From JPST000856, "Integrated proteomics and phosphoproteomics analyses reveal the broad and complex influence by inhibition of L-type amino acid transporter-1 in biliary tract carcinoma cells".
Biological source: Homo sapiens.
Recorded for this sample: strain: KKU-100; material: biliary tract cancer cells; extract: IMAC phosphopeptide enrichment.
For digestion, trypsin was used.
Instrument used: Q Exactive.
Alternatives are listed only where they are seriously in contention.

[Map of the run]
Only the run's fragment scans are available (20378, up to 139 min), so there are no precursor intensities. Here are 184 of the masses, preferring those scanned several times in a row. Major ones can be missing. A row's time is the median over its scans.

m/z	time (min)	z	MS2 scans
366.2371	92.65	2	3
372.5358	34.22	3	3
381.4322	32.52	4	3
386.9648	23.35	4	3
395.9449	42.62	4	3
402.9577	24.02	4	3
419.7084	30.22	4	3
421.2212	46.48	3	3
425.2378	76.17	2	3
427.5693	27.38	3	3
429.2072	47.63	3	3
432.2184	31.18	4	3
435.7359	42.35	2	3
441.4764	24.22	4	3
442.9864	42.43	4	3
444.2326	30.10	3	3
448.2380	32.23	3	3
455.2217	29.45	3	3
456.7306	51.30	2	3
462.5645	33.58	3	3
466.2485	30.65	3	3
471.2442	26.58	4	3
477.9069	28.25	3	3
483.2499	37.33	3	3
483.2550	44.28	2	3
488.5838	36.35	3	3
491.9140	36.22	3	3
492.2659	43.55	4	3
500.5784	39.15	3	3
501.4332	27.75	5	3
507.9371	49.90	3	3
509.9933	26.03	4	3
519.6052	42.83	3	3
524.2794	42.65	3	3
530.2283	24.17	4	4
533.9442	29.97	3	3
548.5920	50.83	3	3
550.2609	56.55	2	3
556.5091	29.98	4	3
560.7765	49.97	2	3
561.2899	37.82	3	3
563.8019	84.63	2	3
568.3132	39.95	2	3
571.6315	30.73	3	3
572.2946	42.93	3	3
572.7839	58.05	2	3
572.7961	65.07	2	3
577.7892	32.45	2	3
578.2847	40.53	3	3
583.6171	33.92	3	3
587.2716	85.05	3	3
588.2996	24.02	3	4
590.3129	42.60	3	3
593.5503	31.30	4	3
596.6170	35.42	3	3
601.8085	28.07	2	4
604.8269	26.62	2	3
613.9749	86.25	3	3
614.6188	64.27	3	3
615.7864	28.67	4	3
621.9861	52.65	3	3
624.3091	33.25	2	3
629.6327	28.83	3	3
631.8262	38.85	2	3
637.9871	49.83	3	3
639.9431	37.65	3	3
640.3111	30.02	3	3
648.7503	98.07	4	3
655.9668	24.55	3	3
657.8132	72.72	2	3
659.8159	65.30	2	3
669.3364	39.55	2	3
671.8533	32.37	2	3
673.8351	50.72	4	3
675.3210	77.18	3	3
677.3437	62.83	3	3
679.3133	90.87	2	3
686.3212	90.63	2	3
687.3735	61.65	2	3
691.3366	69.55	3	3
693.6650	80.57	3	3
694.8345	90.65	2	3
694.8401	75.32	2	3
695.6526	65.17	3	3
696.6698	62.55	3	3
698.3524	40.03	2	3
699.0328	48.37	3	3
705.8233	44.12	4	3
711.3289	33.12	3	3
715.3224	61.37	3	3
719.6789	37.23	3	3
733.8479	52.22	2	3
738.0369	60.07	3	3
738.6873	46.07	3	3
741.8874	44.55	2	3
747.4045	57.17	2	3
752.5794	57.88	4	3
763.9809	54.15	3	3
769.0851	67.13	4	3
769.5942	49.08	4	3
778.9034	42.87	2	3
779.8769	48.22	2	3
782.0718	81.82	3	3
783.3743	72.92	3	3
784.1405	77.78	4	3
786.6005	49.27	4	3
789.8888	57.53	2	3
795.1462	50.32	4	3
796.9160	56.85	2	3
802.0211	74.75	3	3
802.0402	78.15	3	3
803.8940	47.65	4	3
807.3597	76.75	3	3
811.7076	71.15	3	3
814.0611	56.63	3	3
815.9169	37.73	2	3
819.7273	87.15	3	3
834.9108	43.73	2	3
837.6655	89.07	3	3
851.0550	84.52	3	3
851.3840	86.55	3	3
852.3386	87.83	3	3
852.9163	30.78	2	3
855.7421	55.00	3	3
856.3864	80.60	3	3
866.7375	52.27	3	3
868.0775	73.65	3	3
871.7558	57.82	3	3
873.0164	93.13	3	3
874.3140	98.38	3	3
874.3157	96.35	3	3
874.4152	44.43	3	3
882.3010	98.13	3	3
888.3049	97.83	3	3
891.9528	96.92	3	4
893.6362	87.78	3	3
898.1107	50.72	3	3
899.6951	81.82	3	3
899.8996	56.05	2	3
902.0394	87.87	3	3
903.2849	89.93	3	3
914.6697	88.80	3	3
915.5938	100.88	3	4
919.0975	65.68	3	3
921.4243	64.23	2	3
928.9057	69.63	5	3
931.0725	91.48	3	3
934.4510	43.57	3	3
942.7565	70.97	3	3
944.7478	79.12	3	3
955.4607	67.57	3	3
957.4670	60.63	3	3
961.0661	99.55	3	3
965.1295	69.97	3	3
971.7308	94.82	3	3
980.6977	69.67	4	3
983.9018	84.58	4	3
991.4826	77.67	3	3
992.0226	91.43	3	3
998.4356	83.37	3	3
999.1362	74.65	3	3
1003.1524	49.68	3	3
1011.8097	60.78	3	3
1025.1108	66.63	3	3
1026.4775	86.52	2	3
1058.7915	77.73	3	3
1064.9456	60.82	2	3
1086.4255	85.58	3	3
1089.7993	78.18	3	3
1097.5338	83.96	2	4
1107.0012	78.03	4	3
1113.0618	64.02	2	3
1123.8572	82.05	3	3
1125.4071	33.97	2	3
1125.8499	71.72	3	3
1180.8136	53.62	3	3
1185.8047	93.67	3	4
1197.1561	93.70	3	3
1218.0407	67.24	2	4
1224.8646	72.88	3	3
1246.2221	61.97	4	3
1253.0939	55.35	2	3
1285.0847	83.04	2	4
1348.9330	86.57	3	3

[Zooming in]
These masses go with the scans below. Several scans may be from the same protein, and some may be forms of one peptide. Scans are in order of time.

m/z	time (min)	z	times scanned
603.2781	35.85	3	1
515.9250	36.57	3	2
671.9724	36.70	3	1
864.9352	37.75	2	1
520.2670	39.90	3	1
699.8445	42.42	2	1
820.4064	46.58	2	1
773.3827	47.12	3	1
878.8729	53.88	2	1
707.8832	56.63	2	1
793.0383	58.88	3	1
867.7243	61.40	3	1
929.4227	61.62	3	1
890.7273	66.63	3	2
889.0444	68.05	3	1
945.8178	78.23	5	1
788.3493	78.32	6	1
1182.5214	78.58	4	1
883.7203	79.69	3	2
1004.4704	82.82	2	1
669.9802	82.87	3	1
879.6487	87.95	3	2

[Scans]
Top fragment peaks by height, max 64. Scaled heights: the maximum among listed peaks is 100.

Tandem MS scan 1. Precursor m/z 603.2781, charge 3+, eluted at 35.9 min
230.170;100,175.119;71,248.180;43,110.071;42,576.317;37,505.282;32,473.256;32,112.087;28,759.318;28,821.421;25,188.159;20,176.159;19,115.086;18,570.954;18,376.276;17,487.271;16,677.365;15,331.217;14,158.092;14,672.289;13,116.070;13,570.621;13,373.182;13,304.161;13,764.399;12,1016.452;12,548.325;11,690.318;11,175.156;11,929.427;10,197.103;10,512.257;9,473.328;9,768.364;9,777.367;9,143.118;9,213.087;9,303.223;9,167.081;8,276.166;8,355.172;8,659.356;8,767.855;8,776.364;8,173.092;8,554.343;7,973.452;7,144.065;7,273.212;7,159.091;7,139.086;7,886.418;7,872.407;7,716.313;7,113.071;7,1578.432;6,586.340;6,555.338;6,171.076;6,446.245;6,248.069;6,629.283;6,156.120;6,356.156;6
Best hit: (tmt)-TSSATSGLSC(cam)RS(ph)ER
ID confidence: 0.90
Not ruled out: (tmt)-TSSATSGLS(ph)C(cam)RSER - 0.05
Same sequence; the site is what is uncertain.
Peak labels (top candidate):
175.119 y1 +R
304.161 y2 +E
331.217 b1 +(tmt)-T
505.282 b3 +SS
576.317 b4 +A
677.365 b5 +T
764.399 b6 +S
821.421 b7 +G
158.092 y1-17
373.182 y3-98
690.318 y13-98(2+)
487.271 b3-18
659.356 b5-18
768.364 b13-98(2+)
303.223 a1
548.325 a4
570.621 precursor-98(3+)
112.087 immonium R-17
230.170 tag ion
570.954 precursor-98(3+) iso1

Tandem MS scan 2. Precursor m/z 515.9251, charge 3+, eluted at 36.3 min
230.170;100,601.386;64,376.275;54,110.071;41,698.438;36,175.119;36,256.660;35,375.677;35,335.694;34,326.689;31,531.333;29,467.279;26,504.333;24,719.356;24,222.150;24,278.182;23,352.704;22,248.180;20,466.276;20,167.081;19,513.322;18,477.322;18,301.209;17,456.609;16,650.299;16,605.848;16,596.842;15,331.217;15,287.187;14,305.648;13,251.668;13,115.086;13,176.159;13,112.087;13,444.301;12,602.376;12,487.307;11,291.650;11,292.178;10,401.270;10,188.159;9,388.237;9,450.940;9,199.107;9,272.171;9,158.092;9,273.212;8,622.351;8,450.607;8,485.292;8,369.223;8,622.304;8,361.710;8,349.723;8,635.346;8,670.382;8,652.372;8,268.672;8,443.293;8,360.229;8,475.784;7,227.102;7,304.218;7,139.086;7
Best hit: (tmt)-GRS(ph)AS(ph)PPQK(tmt)
ID confidence: 0.99
Peak labels:
376.275 y1 +K(tmt)
504.333 y2 +Q
601.386 y3 +P
698.438 y4 +P
349.723 y4(2+)
287.187 b1 +(tmt)-G
443.293 b2 +R
222.150 b2(2+)
305.648 b3(2+) +S(ph)
487.307 y2-17
256.660 b3-98(2+)
292.178 b4-98(2+)
375.677 b5-98(2+)
112.087 immonium R-17
230.170 tag ion

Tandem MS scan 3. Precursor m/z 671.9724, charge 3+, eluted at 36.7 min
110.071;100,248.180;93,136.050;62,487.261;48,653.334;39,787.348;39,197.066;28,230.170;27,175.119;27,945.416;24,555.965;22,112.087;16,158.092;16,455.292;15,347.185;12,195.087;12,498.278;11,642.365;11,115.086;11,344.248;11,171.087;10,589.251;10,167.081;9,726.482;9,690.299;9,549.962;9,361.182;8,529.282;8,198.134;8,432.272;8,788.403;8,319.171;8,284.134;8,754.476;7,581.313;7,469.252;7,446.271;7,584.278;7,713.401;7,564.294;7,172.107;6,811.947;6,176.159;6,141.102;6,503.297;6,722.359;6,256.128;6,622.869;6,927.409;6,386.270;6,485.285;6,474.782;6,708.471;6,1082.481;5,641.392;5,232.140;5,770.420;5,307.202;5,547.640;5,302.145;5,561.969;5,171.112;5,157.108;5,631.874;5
Best hit: (tmt)-RSPALHGT(ph)PT(ph)AGC(cam)GSR
ID confidence: 0.90
Not ruled out: (tmt)-RSPALHGT(ph)PTAGC(cam)GS(ph)R - 0.05
Same sequence; the site is what is uncertain.
Peak labels (top candidate):
175.119 y1 +R
319.171 y3 +GS
386.270 b1 +(tmt)-R
641.392 b4 +SPA
754.476 b5 +L
446.271 b6(2+) +H
474.782 b7(2+) +G
157.108 y1-18
158.092 y1-17
302.145 y3-17
589.251 y6-18
690.299 y7-98
787.348 y8-98
455.292 b2-18
726.482 a5
256.128 internal-SPA
110.071 immonium H
112.087 immonium R-17
230.170 tag ion

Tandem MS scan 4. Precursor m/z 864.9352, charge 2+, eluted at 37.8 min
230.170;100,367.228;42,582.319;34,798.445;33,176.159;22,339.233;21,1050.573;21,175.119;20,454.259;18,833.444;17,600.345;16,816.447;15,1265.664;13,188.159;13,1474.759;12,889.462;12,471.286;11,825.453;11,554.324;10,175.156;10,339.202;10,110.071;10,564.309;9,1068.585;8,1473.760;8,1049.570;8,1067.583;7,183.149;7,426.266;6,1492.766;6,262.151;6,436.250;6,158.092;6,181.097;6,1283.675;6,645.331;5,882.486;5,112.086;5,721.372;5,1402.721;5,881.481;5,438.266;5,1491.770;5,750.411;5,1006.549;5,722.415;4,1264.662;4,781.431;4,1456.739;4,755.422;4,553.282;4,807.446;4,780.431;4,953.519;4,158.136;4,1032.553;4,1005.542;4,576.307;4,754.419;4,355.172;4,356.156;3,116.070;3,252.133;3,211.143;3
Best hit: (tmt)-HSQPAT(ph)PTPLQSR
ID confidence: 0.98
Peak labels:
175.119 y1 +R
262.151 y2 +S
600.345 y5 +PLQ
798.445 y7 +PT
367.228 b1 +(tmt)-H
454.259 b2 +S
582.319 b3 +Q
750.411 b5 +PA
158.092 y1-17
780.431 y7-18
881.481 y8-98
1049.570 y10-98
1264.662 y12-98
436.250 b2-18
564.309 b3-18
833.444 b6-98
339.233 a1
426.266 a2
554.324 a3
722.415 a5
183.149 internal-PL-28
211.143 internal-PL
339.202 internal-PLQ
110.071 immonium H
112.086 immonium R-17
230.170 tag ion
882.486 y8-98 iso1

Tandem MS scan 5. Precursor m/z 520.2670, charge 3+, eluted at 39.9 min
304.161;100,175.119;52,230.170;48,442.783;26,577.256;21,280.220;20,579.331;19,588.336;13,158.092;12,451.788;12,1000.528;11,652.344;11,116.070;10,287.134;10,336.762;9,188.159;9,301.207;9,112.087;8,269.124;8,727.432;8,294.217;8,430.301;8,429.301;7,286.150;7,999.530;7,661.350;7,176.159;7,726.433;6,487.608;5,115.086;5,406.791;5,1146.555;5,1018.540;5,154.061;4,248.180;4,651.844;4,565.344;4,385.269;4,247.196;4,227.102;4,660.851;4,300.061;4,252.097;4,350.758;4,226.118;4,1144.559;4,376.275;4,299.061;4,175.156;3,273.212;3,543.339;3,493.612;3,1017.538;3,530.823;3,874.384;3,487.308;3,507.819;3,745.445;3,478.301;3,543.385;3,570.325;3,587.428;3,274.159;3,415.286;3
Best hit: (tmt)-K(tmt)LS(ph)DASDER
ID confidence: 0.99
Peak labels:
175.119 y1 +R
304.161 y2 +E
577.256 y5 +ASD
587.428 b1 +(tmt)-K(tmt)
294.217 b1(2+)
350.758 b2(2+) +L
158.092 y1-17
286.150 y2-18
287.134 y2-17
874.384 y8-98
385.269 b3-98(2+)
442.783 b4-98(2+)
478.301 b5-98(2+)
579.331 b7-98(2+)
487.608 precursor-98(3+)
112.087 immonium R-17
230.170 tag ion

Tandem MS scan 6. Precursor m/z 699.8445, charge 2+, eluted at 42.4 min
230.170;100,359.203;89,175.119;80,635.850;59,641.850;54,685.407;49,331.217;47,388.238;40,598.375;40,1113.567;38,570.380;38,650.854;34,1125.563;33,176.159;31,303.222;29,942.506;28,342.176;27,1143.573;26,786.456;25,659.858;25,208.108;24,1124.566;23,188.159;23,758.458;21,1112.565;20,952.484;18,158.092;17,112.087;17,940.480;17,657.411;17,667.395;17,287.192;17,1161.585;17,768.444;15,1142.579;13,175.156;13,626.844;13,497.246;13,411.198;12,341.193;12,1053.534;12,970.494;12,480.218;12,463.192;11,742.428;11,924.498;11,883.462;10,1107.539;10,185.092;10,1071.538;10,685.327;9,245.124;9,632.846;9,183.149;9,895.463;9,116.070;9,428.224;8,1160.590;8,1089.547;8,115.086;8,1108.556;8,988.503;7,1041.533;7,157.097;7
Best hit: (tmt)-TGPLSTSS(ph)PSR
ID confidence: 0.98
Peak labels:
175.119 y1 +R
359.203 y3 +PS
331.217 b1 +(tmt)-T
388.238 b2 +G
598.375 b4 +PL
685.407 b5 +S
786.456 b6 +T
158.092 y1-17
245.124 y2-17
341.193 y3-18
342.176 y3-17
428.224 y4-98
970.494 y10-98
667.395 b5-18
768.444 b6-18
942.506 b8-98
303.222 a1
570.380 a4
657.411 a5
758.458 a6
650.854 precursor-98(2+)
112.087 immonium R-17
230.170 tag ion

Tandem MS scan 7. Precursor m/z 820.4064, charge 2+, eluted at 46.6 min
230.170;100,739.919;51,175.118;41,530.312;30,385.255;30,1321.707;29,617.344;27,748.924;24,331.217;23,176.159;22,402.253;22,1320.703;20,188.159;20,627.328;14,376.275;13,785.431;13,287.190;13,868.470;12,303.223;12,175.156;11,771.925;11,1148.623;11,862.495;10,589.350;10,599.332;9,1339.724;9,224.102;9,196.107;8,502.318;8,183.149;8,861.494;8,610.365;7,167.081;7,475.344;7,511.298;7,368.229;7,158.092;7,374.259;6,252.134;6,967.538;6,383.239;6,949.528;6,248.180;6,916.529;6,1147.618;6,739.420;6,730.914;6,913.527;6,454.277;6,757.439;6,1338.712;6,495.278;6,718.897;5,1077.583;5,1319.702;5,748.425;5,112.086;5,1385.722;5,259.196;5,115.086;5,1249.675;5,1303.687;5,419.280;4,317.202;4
Best hit: (tmt)-TAQSPAM(ox)VGS(ph)PIR
ID confidence: 0.99
Peak labels:
175.118 y1 +R
385.255 y3 +PI
331.217 b1 +(tmt)-T
402.253 b2 +A
530.312 b3 +Q
617.344 b4 +S
785.431 b6 +PA
158.092 y1-17
368.229 y3-17
454.277 y4-98
511.298 y5-98
610.365 y6-98
599.332 b4-18
868.470 b7-64
967.538 b8-64
303.223 a1
374.259 a2
502.318 a3
589.350 a4
757.439 a6
112.086 immonium R-17
230.170 tag ion

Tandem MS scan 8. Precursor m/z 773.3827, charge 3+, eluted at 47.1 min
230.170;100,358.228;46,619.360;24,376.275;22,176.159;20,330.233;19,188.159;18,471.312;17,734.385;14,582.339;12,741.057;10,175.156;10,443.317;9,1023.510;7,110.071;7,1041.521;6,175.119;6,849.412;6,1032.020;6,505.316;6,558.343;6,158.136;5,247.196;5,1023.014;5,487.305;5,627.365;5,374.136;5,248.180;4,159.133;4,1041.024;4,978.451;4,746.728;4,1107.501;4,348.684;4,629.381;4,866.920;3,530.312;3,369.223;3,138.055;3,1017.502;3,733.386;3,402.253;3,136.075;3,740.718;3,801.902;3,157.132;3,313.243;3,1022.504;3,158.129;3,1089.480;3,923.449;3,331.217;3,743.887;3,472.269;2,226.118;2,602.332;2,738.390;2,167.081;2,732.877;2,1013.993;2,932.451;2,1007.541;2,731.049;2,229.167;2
Best hit: (tmt)-QISS(ph)EK(tmt)EEDDNEK(tmt)
ID confidence: 0.98
Peak labels:
376.275 y1 +K(tmt)
505.316 y2 +E
619.360 y3 +N
734.385 y4 +D
849.412 y5 +D
978.451 y6 +E
1107.501 y7 +E
732.877 y8(2+) +K(tmt)
358.228 b1 +(tmt)-Q
471.312 b2 +I
558.343 b3 +S
487.305 y2-18
602.332 y3-17
1089.480 y7-18
627.365 b4-98
743.887 b9-98(2+)
330.233 a1
443.317 a2
740.718 precursor-98(3+)
230.170 tag ion

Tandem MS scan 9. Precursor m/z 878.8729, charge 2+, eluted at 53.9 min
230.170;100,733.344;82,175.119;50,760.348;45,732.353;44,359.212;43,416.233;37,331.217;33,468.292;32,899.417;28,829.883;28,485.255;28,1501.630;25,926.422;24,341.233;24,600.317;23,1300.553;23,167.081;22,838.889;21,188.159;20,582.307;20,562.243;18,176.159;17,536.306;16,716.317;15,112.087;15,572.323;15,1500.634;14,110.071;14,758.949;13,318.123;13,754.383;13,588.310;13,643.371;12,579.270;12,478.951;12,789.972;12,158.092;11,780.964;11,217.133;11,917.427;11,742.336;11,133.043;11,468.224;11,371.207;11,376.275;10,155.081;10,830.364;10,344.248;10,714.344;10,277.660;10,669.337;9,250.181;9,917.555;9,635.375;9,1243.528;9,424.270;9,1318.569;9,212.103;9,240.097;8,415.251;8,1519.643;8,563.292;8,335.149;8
Best hit: (tmt)-EGPSC(cam)PS(ph)PGPFC(cam)R
ID confidence: 0.99
Peak labels:
175.119 y1 +R
335.149 y2 +C(cam)
579.270 y4 +PF
733.344 y6 +PG
359.212 b1 +(tmt)-E
416.233 b2 +G
600.317 b4 +PS
760.348 b5 +C(cam)
158.092 y1-17
318.123 y2-17
562.243 y4-17
716.317 y6-17
899.417 y8-98
1243.528 y11-98
1300.553 y12-98
582.307 b4-18
742.336 b5-18
926.422 b7-98
331.217 a1
572.323 a4
732.353 a5
829.883 precursor-98(2+)
155.081 internal-GP
112.087 immonium R-17
133.043 immonium C(cam)
230.170 tag ion

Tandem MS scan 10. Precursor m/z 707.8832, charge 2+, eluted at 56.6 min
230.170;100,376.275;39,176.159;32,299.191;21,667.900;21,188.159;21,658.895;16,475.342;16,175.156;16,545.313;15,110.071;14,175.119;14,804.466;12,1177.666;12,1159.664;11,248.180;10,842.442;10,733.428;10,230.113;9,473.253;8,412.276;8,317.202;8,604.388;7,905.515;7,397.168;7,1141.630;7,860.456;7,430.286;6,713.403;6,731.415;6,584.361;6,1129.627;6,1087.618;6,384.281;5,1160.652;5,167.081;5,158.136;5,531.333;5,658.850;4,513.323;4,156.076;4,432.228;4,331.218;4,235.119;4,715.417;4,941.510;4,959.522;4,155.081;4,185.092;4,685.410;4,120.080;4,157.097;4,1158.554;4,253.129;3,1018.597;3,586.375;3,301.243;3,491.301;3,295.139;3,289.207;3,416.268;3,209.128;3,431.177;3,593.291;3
Best hit: (tmt)-S(ph)LTAEEVK(tmt)
ID confidence: 0.99
Peak labels:
376.275 y1 +K(tmt)
475.342 y2 +V
604.388 y3 +E
733.428 y4 +E
804.466 y5 +A
905.515 y6 +T
1018.597 y7 +L
397.168 b1 +(tmt)-S(ph)
586.375 y3-18
715.417 y4-18
412.276 b2-98
513.323 b3-98
593.291 b3-18
584.361 b4-98
713.403 b5-98
842.442 b6-98
941.510 b7-98
658.895 precursor-98(2+)
431.177 internal-TAEE
230.170 tag ion

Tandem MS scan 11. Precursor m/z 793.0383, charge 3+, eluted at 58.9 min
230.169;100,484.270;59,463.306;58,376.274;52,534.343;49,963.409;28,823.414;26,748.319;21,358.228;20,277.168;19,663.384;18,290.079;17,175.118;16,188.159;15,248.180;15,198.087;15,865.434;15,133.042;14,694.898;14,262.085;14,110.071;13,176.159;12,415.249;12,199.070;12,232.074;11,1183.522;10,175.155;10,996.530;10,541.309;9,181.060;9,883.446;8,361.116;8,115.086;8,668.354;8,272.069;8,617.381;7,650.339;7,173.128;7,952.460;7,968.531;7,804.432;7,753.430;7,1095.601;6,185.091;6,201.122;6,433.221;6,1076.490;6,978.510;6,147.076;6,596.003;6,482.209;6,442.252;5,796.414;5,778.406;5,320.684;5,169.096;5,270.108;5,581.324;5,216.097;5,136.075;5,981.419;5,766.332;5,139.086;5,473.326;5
Best hit: (tmt)-QGS(ph)PSQSLVAC(cam)EC(cam)EASK(tmt) via the M+1 peak
ID confidence: 0.99
Peak labels:
376.274 y1 +K(tmt)
463.306 y2 +S
534.343 y3 +A
663.384 y4 +E
823.414 y5 +C(cam)
952.460 y6 +E
1183.522 y8 +AC(cam)
358.228 b1 +(tmt)-Q
415.249 b2 +G
766.332 b5 +S(ph)PS
981.419 b7 +QS
484.270 b3-98
581.324 b4-98
668.354 b5-98
748.319 b5-18
796.414 b6-98
883.446 b7-98
963.409 b7-18
996.530 b8-98
1076.490 b8-18
1095.601 b9-98
173.128 internal-SL-28
185.091 internal-PS
198.087 internal-SQ-18
201.122 internal-SL
216.097 internal-SQ
232.074 internal-AC(cam)
262.085 internal-C(cam)E-28
272.069 internal-C(cam)E-18
290.079 internal-C(cam)E
361.116 internal-AC(cam)E
133.042 immonium C(cam)
230.169 tag ion

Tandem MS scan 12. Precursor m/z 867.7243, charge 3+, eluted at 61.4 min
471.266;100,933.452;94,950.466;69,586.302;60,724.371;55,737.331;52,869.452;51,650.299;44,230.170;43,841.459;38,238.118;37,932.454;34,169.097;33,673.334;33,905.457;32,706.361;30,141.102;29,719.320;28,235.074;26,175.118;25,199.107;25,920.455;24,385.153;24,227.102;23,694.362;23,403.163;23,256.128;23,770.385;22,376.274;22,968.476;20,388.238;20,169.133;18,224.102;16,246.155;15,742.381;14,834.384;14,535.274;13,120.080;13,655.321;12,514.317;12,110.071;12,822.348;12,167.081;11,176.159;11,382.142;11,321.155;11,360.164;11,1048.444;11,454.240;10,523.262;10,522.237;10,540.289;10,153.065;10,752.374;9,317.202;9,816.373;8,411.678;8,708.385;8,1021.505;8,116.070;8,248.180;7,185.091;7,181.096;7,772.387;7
Best hit: (tmt)-SAM(ox)DSPVPASM(ox)FAPEPSS(ph)PGAAR
ID confidence: 0.95
Peak labels:
175.118 y1 +R
246.155 y2 +A
471.266 y5 +PGA
822.348 y8 +PSS(ph)
411.678 y8(2+)
1048.444 y10 +PE
317.202 b1 +(tmt)-S
388.238 b2 +A
535.274 b3 +M(ox)
650.299 b4 +D
737.331 b5 +S
834.384 b6 +P
933.452 b7 +V
454.240 y5-17
540.289 y6-98
724.371 y8-98
403.163 y8-17(2+)
950.466 y10-98
1021.505 y11-98
586.302 b4-64
673.334 b5-64
719.320 b5-18
770.385 b6-64
816.373 b6-18
869.452 b7-64
905.457 a7
141.102 internal-PA-28
167.081 internal-SP-18
169.097 internal-PA
185.091 internal-SP
199.107 internal-PE-28
227.102 internal-PE
235.074 internal-SM(ox)
238.118 internal-PAS-18
256.128 internal-PAS
382.142 internal-SM(ox)F
120.080 immonium F
230.170 tag ion

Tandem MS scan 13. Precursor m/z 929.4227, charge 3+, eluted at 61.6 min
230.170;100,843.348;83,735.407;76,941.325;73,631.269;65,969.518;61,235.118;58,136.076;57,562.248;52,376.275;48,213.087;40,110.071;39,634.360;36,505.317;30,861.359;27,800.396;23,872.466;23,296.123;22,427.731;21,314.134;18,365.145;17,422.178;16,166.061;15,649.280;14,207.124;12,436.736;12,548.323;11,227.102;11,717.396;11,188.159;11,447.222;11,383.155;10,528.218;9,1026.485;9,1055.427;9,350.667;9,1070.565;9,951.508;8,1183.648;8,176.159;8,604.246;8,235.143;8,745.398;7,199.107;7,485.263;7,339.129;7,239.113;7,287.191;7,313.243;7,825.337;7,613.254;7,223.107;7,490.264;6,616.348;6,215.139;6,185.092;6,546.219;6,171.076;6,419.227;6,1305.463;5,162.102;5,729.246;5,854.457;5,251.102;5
Best hit: (tmt)-GC(cam)DS(ph)PDPDTSYVLTPHTEEK(tmt)
ID confidence: 0.99
Peak labels:
376.275 y1 +K(tmt)
505.317 y2 +E
634.360 y3 +E
735.407 y4 +T
872.466 y5 +H
436.736 y5(2+)
969.518 y6 +P
485.263 y6(2+)
1070.565 y7 +T
1183.648 y8 +L
287.191 b1 +(tmt)-G
447.222 b2 +C(cam)
562.248 b3 +D
729.246 b4 +S(ph)
941.325 b6 +PD
616.348 y3-18
717.396 y4-18
854.457 y5-18
427.731 y5-18(2+)
951.508 y6-18
631.269 b4-98
843.348 b6-98
1055.427 b8-98
419.227 a2
185.092 internal-PD-28
199.107 internal-TP
207.124 internal-PH-28
213.087 internal-PD
215.139 internal-LT
223.107 internal-SY-28
235.118 internal-PH
239.113 internal-HT
251.102 internal-SY
296.123 internal-PDT-18
314.134 internal-PDT
110.071 immonium H
136.076 immonium Y
230.170 tag ion

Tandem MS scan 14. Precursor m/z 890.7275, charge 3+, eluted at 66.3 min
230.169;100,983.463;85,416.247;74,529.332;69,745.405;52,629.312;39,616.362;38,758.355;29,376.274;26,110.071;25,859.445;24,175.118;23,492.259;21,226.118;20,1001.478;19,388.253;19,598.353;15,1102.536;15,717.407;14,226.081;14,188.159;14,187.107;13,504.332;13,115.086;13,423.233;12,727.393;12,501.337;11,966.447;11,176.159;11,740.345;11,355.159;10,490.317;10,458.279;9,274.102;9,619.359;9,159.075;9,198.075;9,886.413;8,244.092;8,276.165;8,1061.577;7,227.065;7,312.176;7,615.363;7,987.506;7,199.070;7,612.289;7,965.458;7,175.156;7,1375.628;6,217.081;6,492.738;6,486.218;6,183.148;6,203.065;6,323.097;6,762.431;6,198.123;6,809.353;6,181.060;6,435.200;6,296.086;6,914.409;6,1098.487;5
Best hit: (tmt)-WISENQDSADVDPQEHS(ph)FTR
ID confidence: 0.99
Peak labels:
175.118 y1 +R
276.165 y2 +T
423.233 y3 +F
416.247 b1 +(tmt)-W
529.332 b2 +I
616.362 b3 +S
745.405 b4 +E
859.445 b5 +N
987.506 b6 +Q
1102.536 b7 +D
1375.628 b10 +SAD
492.259 y4-98
629.312 y5-98
758.355 y6-98
886.413 y7-98
983.463 y8-98
1098.487 y9-98
598.353 b3-18
727.393 b4-18
388.253 a1
501.337 a2
717.407 a4
159.075 internal-SA
198.123 internal-PQ-28
199.070 internal-SE-18
203.065 internal-DS
217.081 internal-SE
226.081 internal-EN-18
226.118 internal-PQ
244.092 internal-EN
274.102 internal-DSA
355.159 internal-PQE
110.071 immonium H
230.169 tag ion

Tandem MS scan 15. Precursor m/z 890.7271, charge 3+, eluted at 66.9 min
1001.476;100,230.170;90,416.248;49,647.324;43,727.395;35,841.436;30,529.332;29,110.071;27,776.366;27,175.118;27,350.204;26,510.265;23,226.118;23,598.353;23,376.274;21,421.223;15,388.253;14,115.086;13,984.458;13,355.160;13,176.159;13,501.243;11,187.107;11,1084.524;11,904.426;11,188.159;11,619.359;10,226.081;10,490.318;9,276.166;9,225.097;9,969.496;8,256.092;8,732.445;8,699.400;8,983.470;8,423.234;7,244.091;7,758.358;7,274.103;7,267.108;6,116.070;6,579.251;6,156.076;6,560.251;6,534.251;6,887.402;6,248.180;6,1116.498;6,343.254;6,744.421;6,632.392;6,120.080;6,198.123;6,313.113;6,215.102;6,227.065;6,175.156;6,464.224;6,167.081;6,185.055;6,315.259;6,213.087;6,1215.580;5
Same precursor as scan 14. A modification may sit on another residue here, which would move the fragments between the two sites. The peaks in common include that scan's b1, b2, y1, y2 and y3.
Best hit: (tmt)-WIS(ph)ENQDSADVDPQEHSFTR
ID confidence: 0.99
Peak labels:
175.118 y1 +R
276.166 y2 +T
423.234 y3 +F
510.265 y4 +S
647.324 y5 +H
776.366 y6 +E
904.426 y7 +Q
1001.476 y8 +P
501.243 y8(2+)
1116.498 y9 +D
1215.580 y10 +V
416.248 b1 +(tmt)-W
529.332 b2 +I
758.358 y6-18
887.402 y7-17
983.470 y8-18
984.458 y8-17
598.353 b3-98
727.395 b4-98
841.436 b5-98
969.496 b6-98
1084.524 b7-98
388.253 a1
187.107 internal-DV-28
198.123 internal-PQ-28
213.087 internal-DP
215.102 internal-DV
225.097 internal-HS
226.081 internal-EN-18
226.118 internal-PQ
244.091 internal-EN
256.092 internal-DSA-18
267.108 internal-EH
274.103 internal-DSA
355.160 internal-PQE
579.251 internal-PQEHS
110.071 immonium H
120.080 immonium F
230.170 tag ion

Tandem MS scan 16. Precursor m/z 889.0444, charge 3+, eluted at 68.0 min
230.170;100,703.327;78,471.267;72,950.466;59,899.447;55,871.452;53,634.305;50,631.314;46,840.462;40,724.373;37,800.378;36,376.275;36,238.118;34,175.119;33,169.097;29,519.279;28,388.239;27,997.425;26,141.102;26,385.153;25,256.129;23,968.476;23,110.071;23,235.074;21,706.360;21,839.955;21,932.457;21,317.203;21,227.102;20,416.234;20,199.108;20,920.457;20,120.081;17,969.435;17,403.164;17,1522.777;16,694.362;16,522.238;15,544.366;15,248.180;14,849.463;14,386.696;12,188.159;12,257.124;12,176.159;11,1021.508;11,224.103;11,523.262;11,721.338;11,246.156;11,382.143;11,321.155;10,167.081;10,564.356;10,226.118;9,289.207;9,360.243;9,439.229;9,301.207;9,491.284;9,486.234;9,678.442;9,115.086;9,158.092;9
Compared with scan 12, this peptide measures about 63.96 Da heavier. Shared peaks include that scan's b1, b2, y1, y2 and y5. Moved by the same mass: that scan's b7 to 997.425.
Best hit: (tmt)-SAMDS(ph)PVPASM(ox)FAPEPSS(ph)PGAAR
ID confidence: 0.70
Not ruled out: (tmt)-SAMDS(ph)PVPASM(ox)FAPEPS(ph)SPGAAR - 0.25
Same sequence; the site is what is uncertain.
Peak labels (top candidate):
175.119 y1 +R
246.156 y2 +A
471.267 y5 +PGA
317.203 b1 +(tmt)-S
388.239 b2 +A
519.279 b3 +M
634.305 b4 +D
997.425 b7 +S(ph)PV
158.092 y1-17
724.373 y8-98
403.164 y8-17(2+)
950.466 y10-98
1021.508 y11-98
703.327 b5-98
800.378 b6-98
899.447 b7-98
289.207 a1
360.243 a2
491.284 a3
969.435 a7
141.102 internal-PA-28
169.097 internal-PA
199.108 internal-PE-28
226.118 internal-PGA
227.102 internal-PE
235.074 internal-SM(ox)
238.118 internal-PAS-18
256.129 internal-PAS
382.143 internal-SM(ox)F
120.081 immonium F
230.170 tag ion

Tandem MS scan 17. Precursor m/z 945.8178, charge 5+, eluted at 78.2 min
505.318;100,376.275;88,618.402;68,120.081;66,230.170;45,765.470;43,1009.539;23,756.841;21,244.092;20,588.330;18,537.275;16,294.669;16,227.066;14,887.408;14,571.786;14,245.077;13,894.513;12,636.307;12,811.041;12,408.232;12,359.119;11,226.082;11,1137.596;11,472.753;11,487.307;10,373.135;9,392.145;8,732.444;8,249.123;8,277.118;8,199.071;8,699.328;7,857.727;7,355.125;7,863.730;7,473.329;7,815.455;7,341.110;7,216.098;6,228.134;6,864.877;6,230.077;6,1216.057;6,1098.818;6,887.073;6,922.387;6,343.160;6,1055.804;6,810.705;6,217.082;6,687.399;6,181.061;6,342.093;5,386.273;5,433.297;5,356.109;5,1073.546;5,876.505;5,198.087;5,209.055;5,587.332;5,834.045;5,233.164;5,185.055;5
Best hit: (tmt)-RSDVQEES(ph)EGS(ph)DTDDNK(tmt)DSAAFEDNEVQDEFLEK(tmt)
ID confidence: 0.35
Not ruled out: (tmt)-RSDVQEES(ph)EGSDTDDNK(tmt)DS(ph)AAFEDNEVQDEFLEK(tmt) - 0.30; (tmt)-RSDVQEES(ph)EGSDT(ph)DDNK(tmt)DSAAFEDNEVQDEFLEK(tmt) - 0.25
Same sequence; the site is what is uncertain.
Peak labels (top candidate):
376.275 y1 +K(tmt)
505.318 y2 +E
618.402 y3 +L
765.470 y4 +F
894.513 y5 +E
1009.539 y6 +D
1137.596 y7 +Q
386.273 b1 +(tmt)-R
588.330 b3 +SD
294.669 b3(2+)
687.399 b4 +V
815.455 b5 +Q
408.232 b5(2+)
472.753 b6(2+) +E
1073.546 b7 +E
537.275 b7(2+)
487.307 y2-18
876.505 y5-18
571.786 b8-98(2+)
636.307 b9-98(2+)
199.071 internal-DT-18
216.098 internal-NE-28
217.082 internal-DT
226.082 internal-NE-18
227.066 internal-ED-18
228.134 internal-VQ
230.077 internal-DN
244.092 internal-NE
245.077 internal-ED
249.123 internal-FE-28
277.118 internal-FE
341.110 internal-EDN-18
343.160 internal-DVQ
355.125 internal-QDE-18
359.119 internal-EDN
373.135 internal-QDE
392.145 internal-FED
587.332 internal-DNK(tmt)
120.081 immonium F
230.170 tag ion

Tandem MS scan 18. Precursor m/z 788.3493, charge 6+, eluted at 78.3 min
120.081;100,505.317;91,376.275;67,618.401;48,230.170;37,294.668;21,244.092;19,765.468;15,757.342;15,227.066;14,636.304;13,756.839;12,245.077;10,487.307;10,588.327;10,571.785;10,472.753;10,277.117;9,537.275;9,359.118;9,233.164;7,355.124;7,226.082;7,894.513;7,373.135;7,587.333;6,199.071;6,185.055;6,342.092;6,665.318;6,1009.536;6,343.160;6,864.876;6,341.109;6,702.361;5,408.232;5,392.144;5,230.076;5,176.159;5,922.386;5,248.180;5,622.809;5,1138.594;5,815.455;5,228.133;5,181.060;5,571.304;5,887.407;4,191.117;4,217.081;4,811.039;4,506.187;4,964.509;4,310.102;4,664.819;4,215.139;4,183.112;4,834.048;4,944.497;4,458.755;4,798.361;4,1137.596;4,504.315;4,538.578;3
Best hit: (tmt)-RSDVQEES(ph)EGSDTDDNK(tmt)DS(ph)AAFEDNEVQDEFLEK(tmt)
ID confidence: 0.40
Not ruled out: (tmt)-RSDVQEES(ph)EGSDT(ph)DDNK(tmt)DSAAFEDNEVQDEFLEK(tmt) - 0.30; (tmt)-RSDVQEES(ph)EGS(ph)DTDDNK(tmt)DSAAFEDNEVQDEFLEK(tmt) - 0.25
Same sequence; the site is what is uncertain.
Peak labels (top candidate):
376.275 y1 +K(tmt)
505.317 y2 +E
618.401 y3 +L
765.468 y4 +F
894.513 y5 +E
1009.536 y6 +D
1137.596 y7 +Q
588.327 b3 +(tmt)-RSD
294.668 b3(2+)
815.455 b5 +VQ
408.232 b5(2+)
944.497 b6 +E
472.753 b6(2+)
537.275 b7(2+) +E
487.307 y2-18
571.304 b3-17
571.785 b8-98(2+)
636.304 b9-98(2+)
664.819 b10-98(2+)
199.071 internal-DT-18
217.081 internal-DT
226.082 internal-NE-18
227.066 internal-ED-18
228.133 internal-VQ
230.076 internal-DN
244.092 internal-NE
245.077 internal-ED
277.117 internal-FE
341.109 internal-EDN-18
343.160 internal-DVQ
355.124 internal-QDE-18
359.118 internal-EDN
373.135 internal-QDE
392.144 internal-FED
506.187 internal-FEDN
587.333 internal-DNK(tmt)
702.361 internal-DDNK(tmt)
120.081 immonium F
230.170 tag ion
665.318 b10-98(2+) iso1
1138.594 y7 iso1

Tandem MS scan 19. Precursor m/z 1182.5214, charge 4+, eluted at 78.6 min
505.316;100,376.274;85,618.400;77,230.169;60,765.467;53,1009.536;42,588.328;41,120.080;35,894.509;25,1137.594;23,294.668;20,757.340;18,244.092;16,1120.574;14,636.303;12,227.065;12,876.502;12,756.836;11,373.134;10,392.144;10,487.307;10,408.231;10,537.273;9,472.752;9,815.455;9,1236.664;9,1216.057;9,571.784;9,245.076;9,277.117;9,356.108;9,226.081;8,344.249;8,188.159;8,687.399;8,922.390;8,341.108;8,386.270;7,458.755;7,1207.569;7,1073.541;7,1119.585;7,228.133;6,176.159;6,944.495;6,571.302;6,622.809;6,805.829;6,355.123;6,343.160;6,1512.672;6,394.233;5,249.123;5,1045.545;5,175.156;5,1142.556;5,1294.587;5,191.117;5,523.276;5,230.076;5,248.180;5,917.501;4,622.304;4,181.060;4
Best hit: (tmt)-RSDVQEES(ph)EGS(ph)DTDDNK(tmt)DSAAFEDNEVQDEFLEK(tmt) via the M+2 peak
ID confidence: 0.80
Not ruled out: (tmt)-RSDVQEES(ph)EGSDTDDNK(tmt)DS(ph)AAFEDNEVQDEFLEK(tmt) via the M+2 peak - 0.10; (tmt)-RSDVQEES(ph)EGSDT(ph)DDNK(tmt)DSAAFEDNEVQDEFLEK(tmt) via the M+2 peak - 0.10
Same sequence; the site is what is uncertain.
Peak labels (top candidate):
376.274 y1 +K(tmt)
505.316 y2 +E
618.400 y3 +L
765.467 y4 +F
894.509 y5 +E
1009.536 y6 +D
1137.594 y7 +Q
1236.664 y8 +V
386.270 b1 +(tmt)-R
588.328 b3 +SD
294.668 b3(2+)
687.399 b4 +V
815.455 b5 +Q
408.231 b5(2+)
944.495 b6 +E
472.752 b6(2+)
1073.541 b7 +E
537.273 b7(2+)
487.307 y2-18
876.502 y5-18
1119.585 y7-18
1120.574 y7-17
571.302 b3-17
1142.556 b8-98
571.784 b8-98(2+)
636.303 b9-98(2+)
805.829 b12-98(2+)
1045.545 a7
226.081 internal-NE-18
227.065 internal-ED-18
228.133 internal-VQ
230.076 internal-DN
244.092 internal-NE
245.076 internal-ED
249.123 internal-FE-28
277.117 internal-FE
343.160 internal-DVQ
355.123 internal-QDE-18
373.134 internal-QDE
392.144 internal-FED
120.080 immonium F
230.169 tag ion

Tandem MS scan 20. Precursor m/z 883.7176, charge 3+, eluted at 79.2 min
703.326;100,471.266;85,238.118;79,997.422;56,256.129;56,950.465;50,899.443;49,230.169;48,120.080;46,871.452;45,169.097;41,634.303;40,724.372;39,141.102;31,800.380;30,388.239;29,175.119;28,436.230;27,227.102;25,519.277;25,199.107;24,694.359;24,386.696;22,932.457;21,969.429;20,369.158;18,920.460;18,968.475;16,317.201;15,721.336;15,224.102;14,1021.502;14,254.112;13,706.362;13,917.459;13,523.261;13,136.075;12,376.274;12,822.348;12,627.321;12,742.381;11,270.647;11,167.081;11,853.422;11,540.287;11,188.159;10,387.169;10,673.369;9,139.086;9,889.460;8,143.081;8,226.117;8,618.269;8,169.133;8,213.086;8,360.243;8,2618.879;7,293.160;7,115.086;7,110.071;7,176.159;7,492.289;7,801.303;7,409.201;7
Against scan 12, the neutral mass is about 47.98 Da heavier. The peaks in common include scan 12's b1, b2, y1, y5 and y8.
Best hit: (tmt)-SAMDS(ph)PVPASMFAPEPSS(ph)PGAAR
ID confidence: 0.95
Peak labels:
175.119 y1 +R
471.266 y5
822.348 y8 +PSS(ph)
317.201 b1 +(tmt)-S
388.239 b2 +A
519.277 b3 +M
634.303 b4 +D
801.303 b5 +S(ph)
997.422 b7 +PV
540.287 y6-98
270.647 y6-98(2+)
627.321 y7-98
724.372 y8-98
853.422 y9-98
950.465 y10-98
1021.502 y11-98
703.326 b5-98
800.380 b6-98
899.443 b7-98
360.243 a2
969.429 a7
115.086 internal-AA-28
141.102 internal-PA-28
143.081 internal-AA
169.097 internal-PA
199.107 internal-PE-28
226.117 internal-PGA
227.102 internal-PE
238.118 internal-PAS-18
256.129 internal-PAS
387.169 internal-PASM
120.080 immonium F
230.169 tag ion

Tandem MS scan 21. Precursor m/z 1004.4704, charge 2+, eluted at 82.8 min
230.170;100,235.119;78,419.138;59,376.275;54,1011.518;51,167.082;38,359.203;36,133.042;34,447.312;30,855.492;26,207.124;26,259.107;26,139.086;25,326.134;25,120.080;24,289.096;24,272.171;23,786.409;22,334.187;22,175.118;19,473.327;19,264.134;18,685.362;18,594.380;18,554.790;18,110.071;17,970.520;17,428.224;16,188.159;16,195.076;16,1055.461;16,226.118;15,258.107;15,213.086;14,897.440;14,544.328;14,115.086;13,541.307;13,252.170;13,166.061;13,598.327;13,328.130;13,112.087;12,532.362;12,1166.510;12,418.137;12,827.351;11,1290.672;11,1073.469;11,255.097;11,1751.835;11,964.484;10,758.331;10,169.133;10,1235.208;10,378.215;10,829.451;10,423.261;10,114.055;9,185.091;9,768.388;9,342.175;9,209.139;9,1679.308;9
Best hit: (ac)-AETEERS(ph)LDNFFAK(tmt)
ID confidence: 0.95
Not ruled out: (ac)-AET(ph)EERSLDNFFAK(tmt) - 0.05
Same sequence; the site is what is uncertain.
Peak labels (top candidate):
376.275 y1 +K(tmt)
447.312 y2 +A
594.380 y3 +F
855.492 y5 +NF
970.520 y6 +D
114.055 b1 +(ac)-A
758.331 b6
326.134 b3-18
827.351 b7-98
1055.461 b9-98
112.087 immonium R-17
120.080 immonium F
230.170 tag ion

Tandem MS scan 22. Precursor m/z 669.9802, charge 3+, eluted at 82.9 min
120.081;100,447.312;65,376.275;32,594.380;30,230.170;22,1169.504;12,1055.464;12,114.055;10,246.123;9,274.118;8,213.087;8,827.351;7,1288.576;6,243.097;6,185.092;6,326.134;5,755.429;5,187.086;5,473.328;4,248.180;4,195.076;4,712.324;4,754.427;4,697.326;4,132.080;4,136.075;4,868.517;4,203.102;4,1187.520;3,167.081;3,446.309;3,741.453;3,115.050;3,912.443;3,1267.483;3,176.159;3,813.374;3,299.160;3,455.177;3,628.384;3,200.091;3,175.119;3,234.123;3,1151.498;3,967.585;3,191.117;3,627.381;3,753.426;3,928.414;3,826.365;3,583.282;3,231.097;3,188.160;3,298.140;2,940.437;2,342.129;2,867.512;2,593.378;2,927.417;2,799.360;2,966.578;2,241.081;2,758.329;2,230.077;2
Same neutral mass as scan 21, at another charge and at about the same time. Shared peaks include scan 21's b1, b6, y1, y2 and y3.
Best hit: (ac)-AETEERS(ph)LDNFFAK(tmt)
ID confidence: 0.80
Not ruled out: (ac)-AET(ph)EERSLDNFFAK(tmt) - 0.20
Same sequence; the site is what is uncertain.
Peak labels (top candidate):
376.275 y1 +K(tmt)
447.312 y2 +A
594.380 y3 +F
741.453 y4 +F
114.055 b1 +(ac)-A
243.097 b2 +E
758.329 b6
1267.483 b10
326.134 b3-18
455.177 b4-18
827.351 b7-98
940.437 b8-98
1055.464 b9-98
1169.504 b10-98
203.102 internal-ET-28
213.087 internal-ET-18
230.077 internal-DN
231.097 internal-ET
120.081 immonium F
230.170 tag ion

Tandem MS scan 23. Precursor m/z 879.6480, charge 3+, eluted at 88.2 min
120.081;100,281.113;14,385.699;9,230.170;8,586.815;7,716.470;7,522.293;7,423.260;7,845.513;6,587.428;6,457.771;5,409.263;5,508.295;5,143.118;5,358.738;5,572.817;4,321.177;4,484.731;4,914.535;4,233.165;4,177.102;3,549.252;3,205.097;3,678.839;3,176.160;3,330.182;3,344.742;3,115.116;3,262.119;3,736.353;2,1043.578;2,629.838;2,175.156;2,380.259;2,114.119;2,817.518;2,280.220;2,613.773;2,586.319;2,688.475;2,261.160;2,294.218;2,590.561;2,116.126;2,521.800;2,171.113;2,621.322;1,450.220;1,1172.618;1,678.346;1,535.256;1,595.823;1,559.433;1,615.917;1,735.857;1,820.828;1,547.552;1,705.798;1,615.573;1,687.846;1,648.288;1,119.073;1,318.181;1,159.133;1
Best hit: no peptide assigned

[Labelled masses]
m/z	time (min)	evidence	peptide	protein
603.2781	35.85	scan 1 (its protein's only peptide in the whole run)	(tmt)-TSSATSGLSC(cam)RS(ph)ER (site uncertain)	CFAP97 (rests on one peptide)
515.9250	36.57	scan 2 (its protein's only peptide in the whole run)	(tmt)-GRS(ph)AS(ph)PPQK(tmt)	ELL (rests on one peptide)
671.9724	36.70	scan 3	(tmt)-RSPALHGT(ph)PT(ph)AGC(cam)GSR (site uncertain)	SLX4
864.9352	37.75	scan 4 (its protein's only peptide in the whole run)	(tmt)-HSQPAT(ph)PTPLQSR	PDLIM7 (rests on one peptide)
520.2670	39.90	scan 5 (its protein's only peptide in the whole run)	(tmt)-K(tmt)LS(ph)DASDER	FAM91A1 (rests on one peptide)
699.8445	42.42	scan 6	(tmt)-TGPLSTSS(ph)PSR	SLX4
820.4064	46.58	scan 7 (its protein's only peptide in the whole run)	(tmt)-TAQSPAM(ox)VGS(ph)PIR	TAF3 (rests on one peptide)
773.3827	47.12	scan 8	(tmt)-QISS(ph)EK(tmt)EEDDNEK(tmt)	CDV3
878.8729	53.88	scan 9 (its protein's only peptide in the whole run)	(tmt)-EGPSC(cam)PS(ph)PGPFC(cam)R	C2CD3 (rests on one peptide)
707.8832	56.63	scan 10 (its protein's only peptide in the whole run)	(tmt)-S(ph)LTAEEVK(tmt)	ATAD2 (rests on one peptide)
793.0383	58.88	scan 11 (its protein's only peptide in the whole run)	(tmt)-QGS(ph)PSQSLVAC(cam)EC(cam)EASK(tmt) via the M+1 peak	C2CD3 (rests on one peptide)
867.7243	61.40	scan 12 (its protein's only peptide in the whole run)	(tmt)-SAM(ox)DSPVPASM(ox)FAPEPSS(ph)PGAAR	GTPBP1 (rests on one peptide)
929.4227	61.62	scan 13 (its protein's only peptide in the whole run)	(tmt)-GC(cam)DS(ph)PDPDTSYVLTPHTEEK(tmt)	MEF2A (rests on one peptide)
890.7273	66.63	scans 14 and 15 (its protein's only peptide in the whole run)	(tmt)-WIS(ph)ENQDSADVDPQEHSFTR	HERC1 (rests on one peptide)
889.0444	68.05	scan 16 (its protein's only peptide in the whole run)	(tmt)-SAMDS(ph)PVPASM(ox)FAPEPSS(ph)PGAAR (site uncertain)	GTPBP1 (rests on one peptide)
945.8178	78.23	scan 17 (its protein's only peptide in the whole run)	(tmt)-RSDVQEES(ph)EGS(ph)DTDDNK(tmt)DSAAFEDNEVQDEFLEK(tmt) (site uncertain)	BAZ1B (rests on one peptide)
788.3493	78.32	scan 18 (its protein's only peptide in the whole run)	(tmt)-RSDVQEES(ph)EGSDTDDNK(tmt)DS(ph)AAFEDNEVQDEFLEK(tmt) (site uncertain)	BAZ1B (rests on one peptide)
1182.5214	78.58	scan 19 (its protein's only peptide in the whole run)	(tmt)-RSDVQEES(ph)EGS(ph)DTDDNK(tmt)DSAAFEDNEVQDEFLEK(tmt) via the M+2 peak (site uncertain)	BAZ1B (rests on one peptide)
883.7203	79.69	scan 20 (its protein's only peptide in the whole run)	(tmt)-SAMDS(ph)PVPASMFAPEPSS(ph)PGAAR	GTPBP1 (rests on one peptide)
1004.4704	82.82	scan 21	(ac)-AETEERS(ph)LDNFFAK(tmt) (site uncertain)	CDV3
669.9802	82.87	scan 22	(ac)-AETEERS(ph)LDNFFAK(tmt) (site uncertain)	CDV3
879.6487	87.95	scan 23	unknown	-

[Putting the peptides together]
- Scans 3 and 6: 2 peptides of Structure-specific endonuclease subunit SLX4 (SLX4, Q8IY92). These scans cover residues 583-598 and 1446-1456 of its 1834 residues.
- Scans 8, 21 and 22: 2 peptides of Protein CDV3 homolog (CDV3, Q9UKY7). These scans cover residues 2-15 and 104-116 of its 258 residues.
- Scans 9 and 11: 2 peptides of C2 domain-containing protein 3 (C2CD3, Q4AC94). These scans cover residues 2108-2120 and 2144-2160 of its 2353 residues.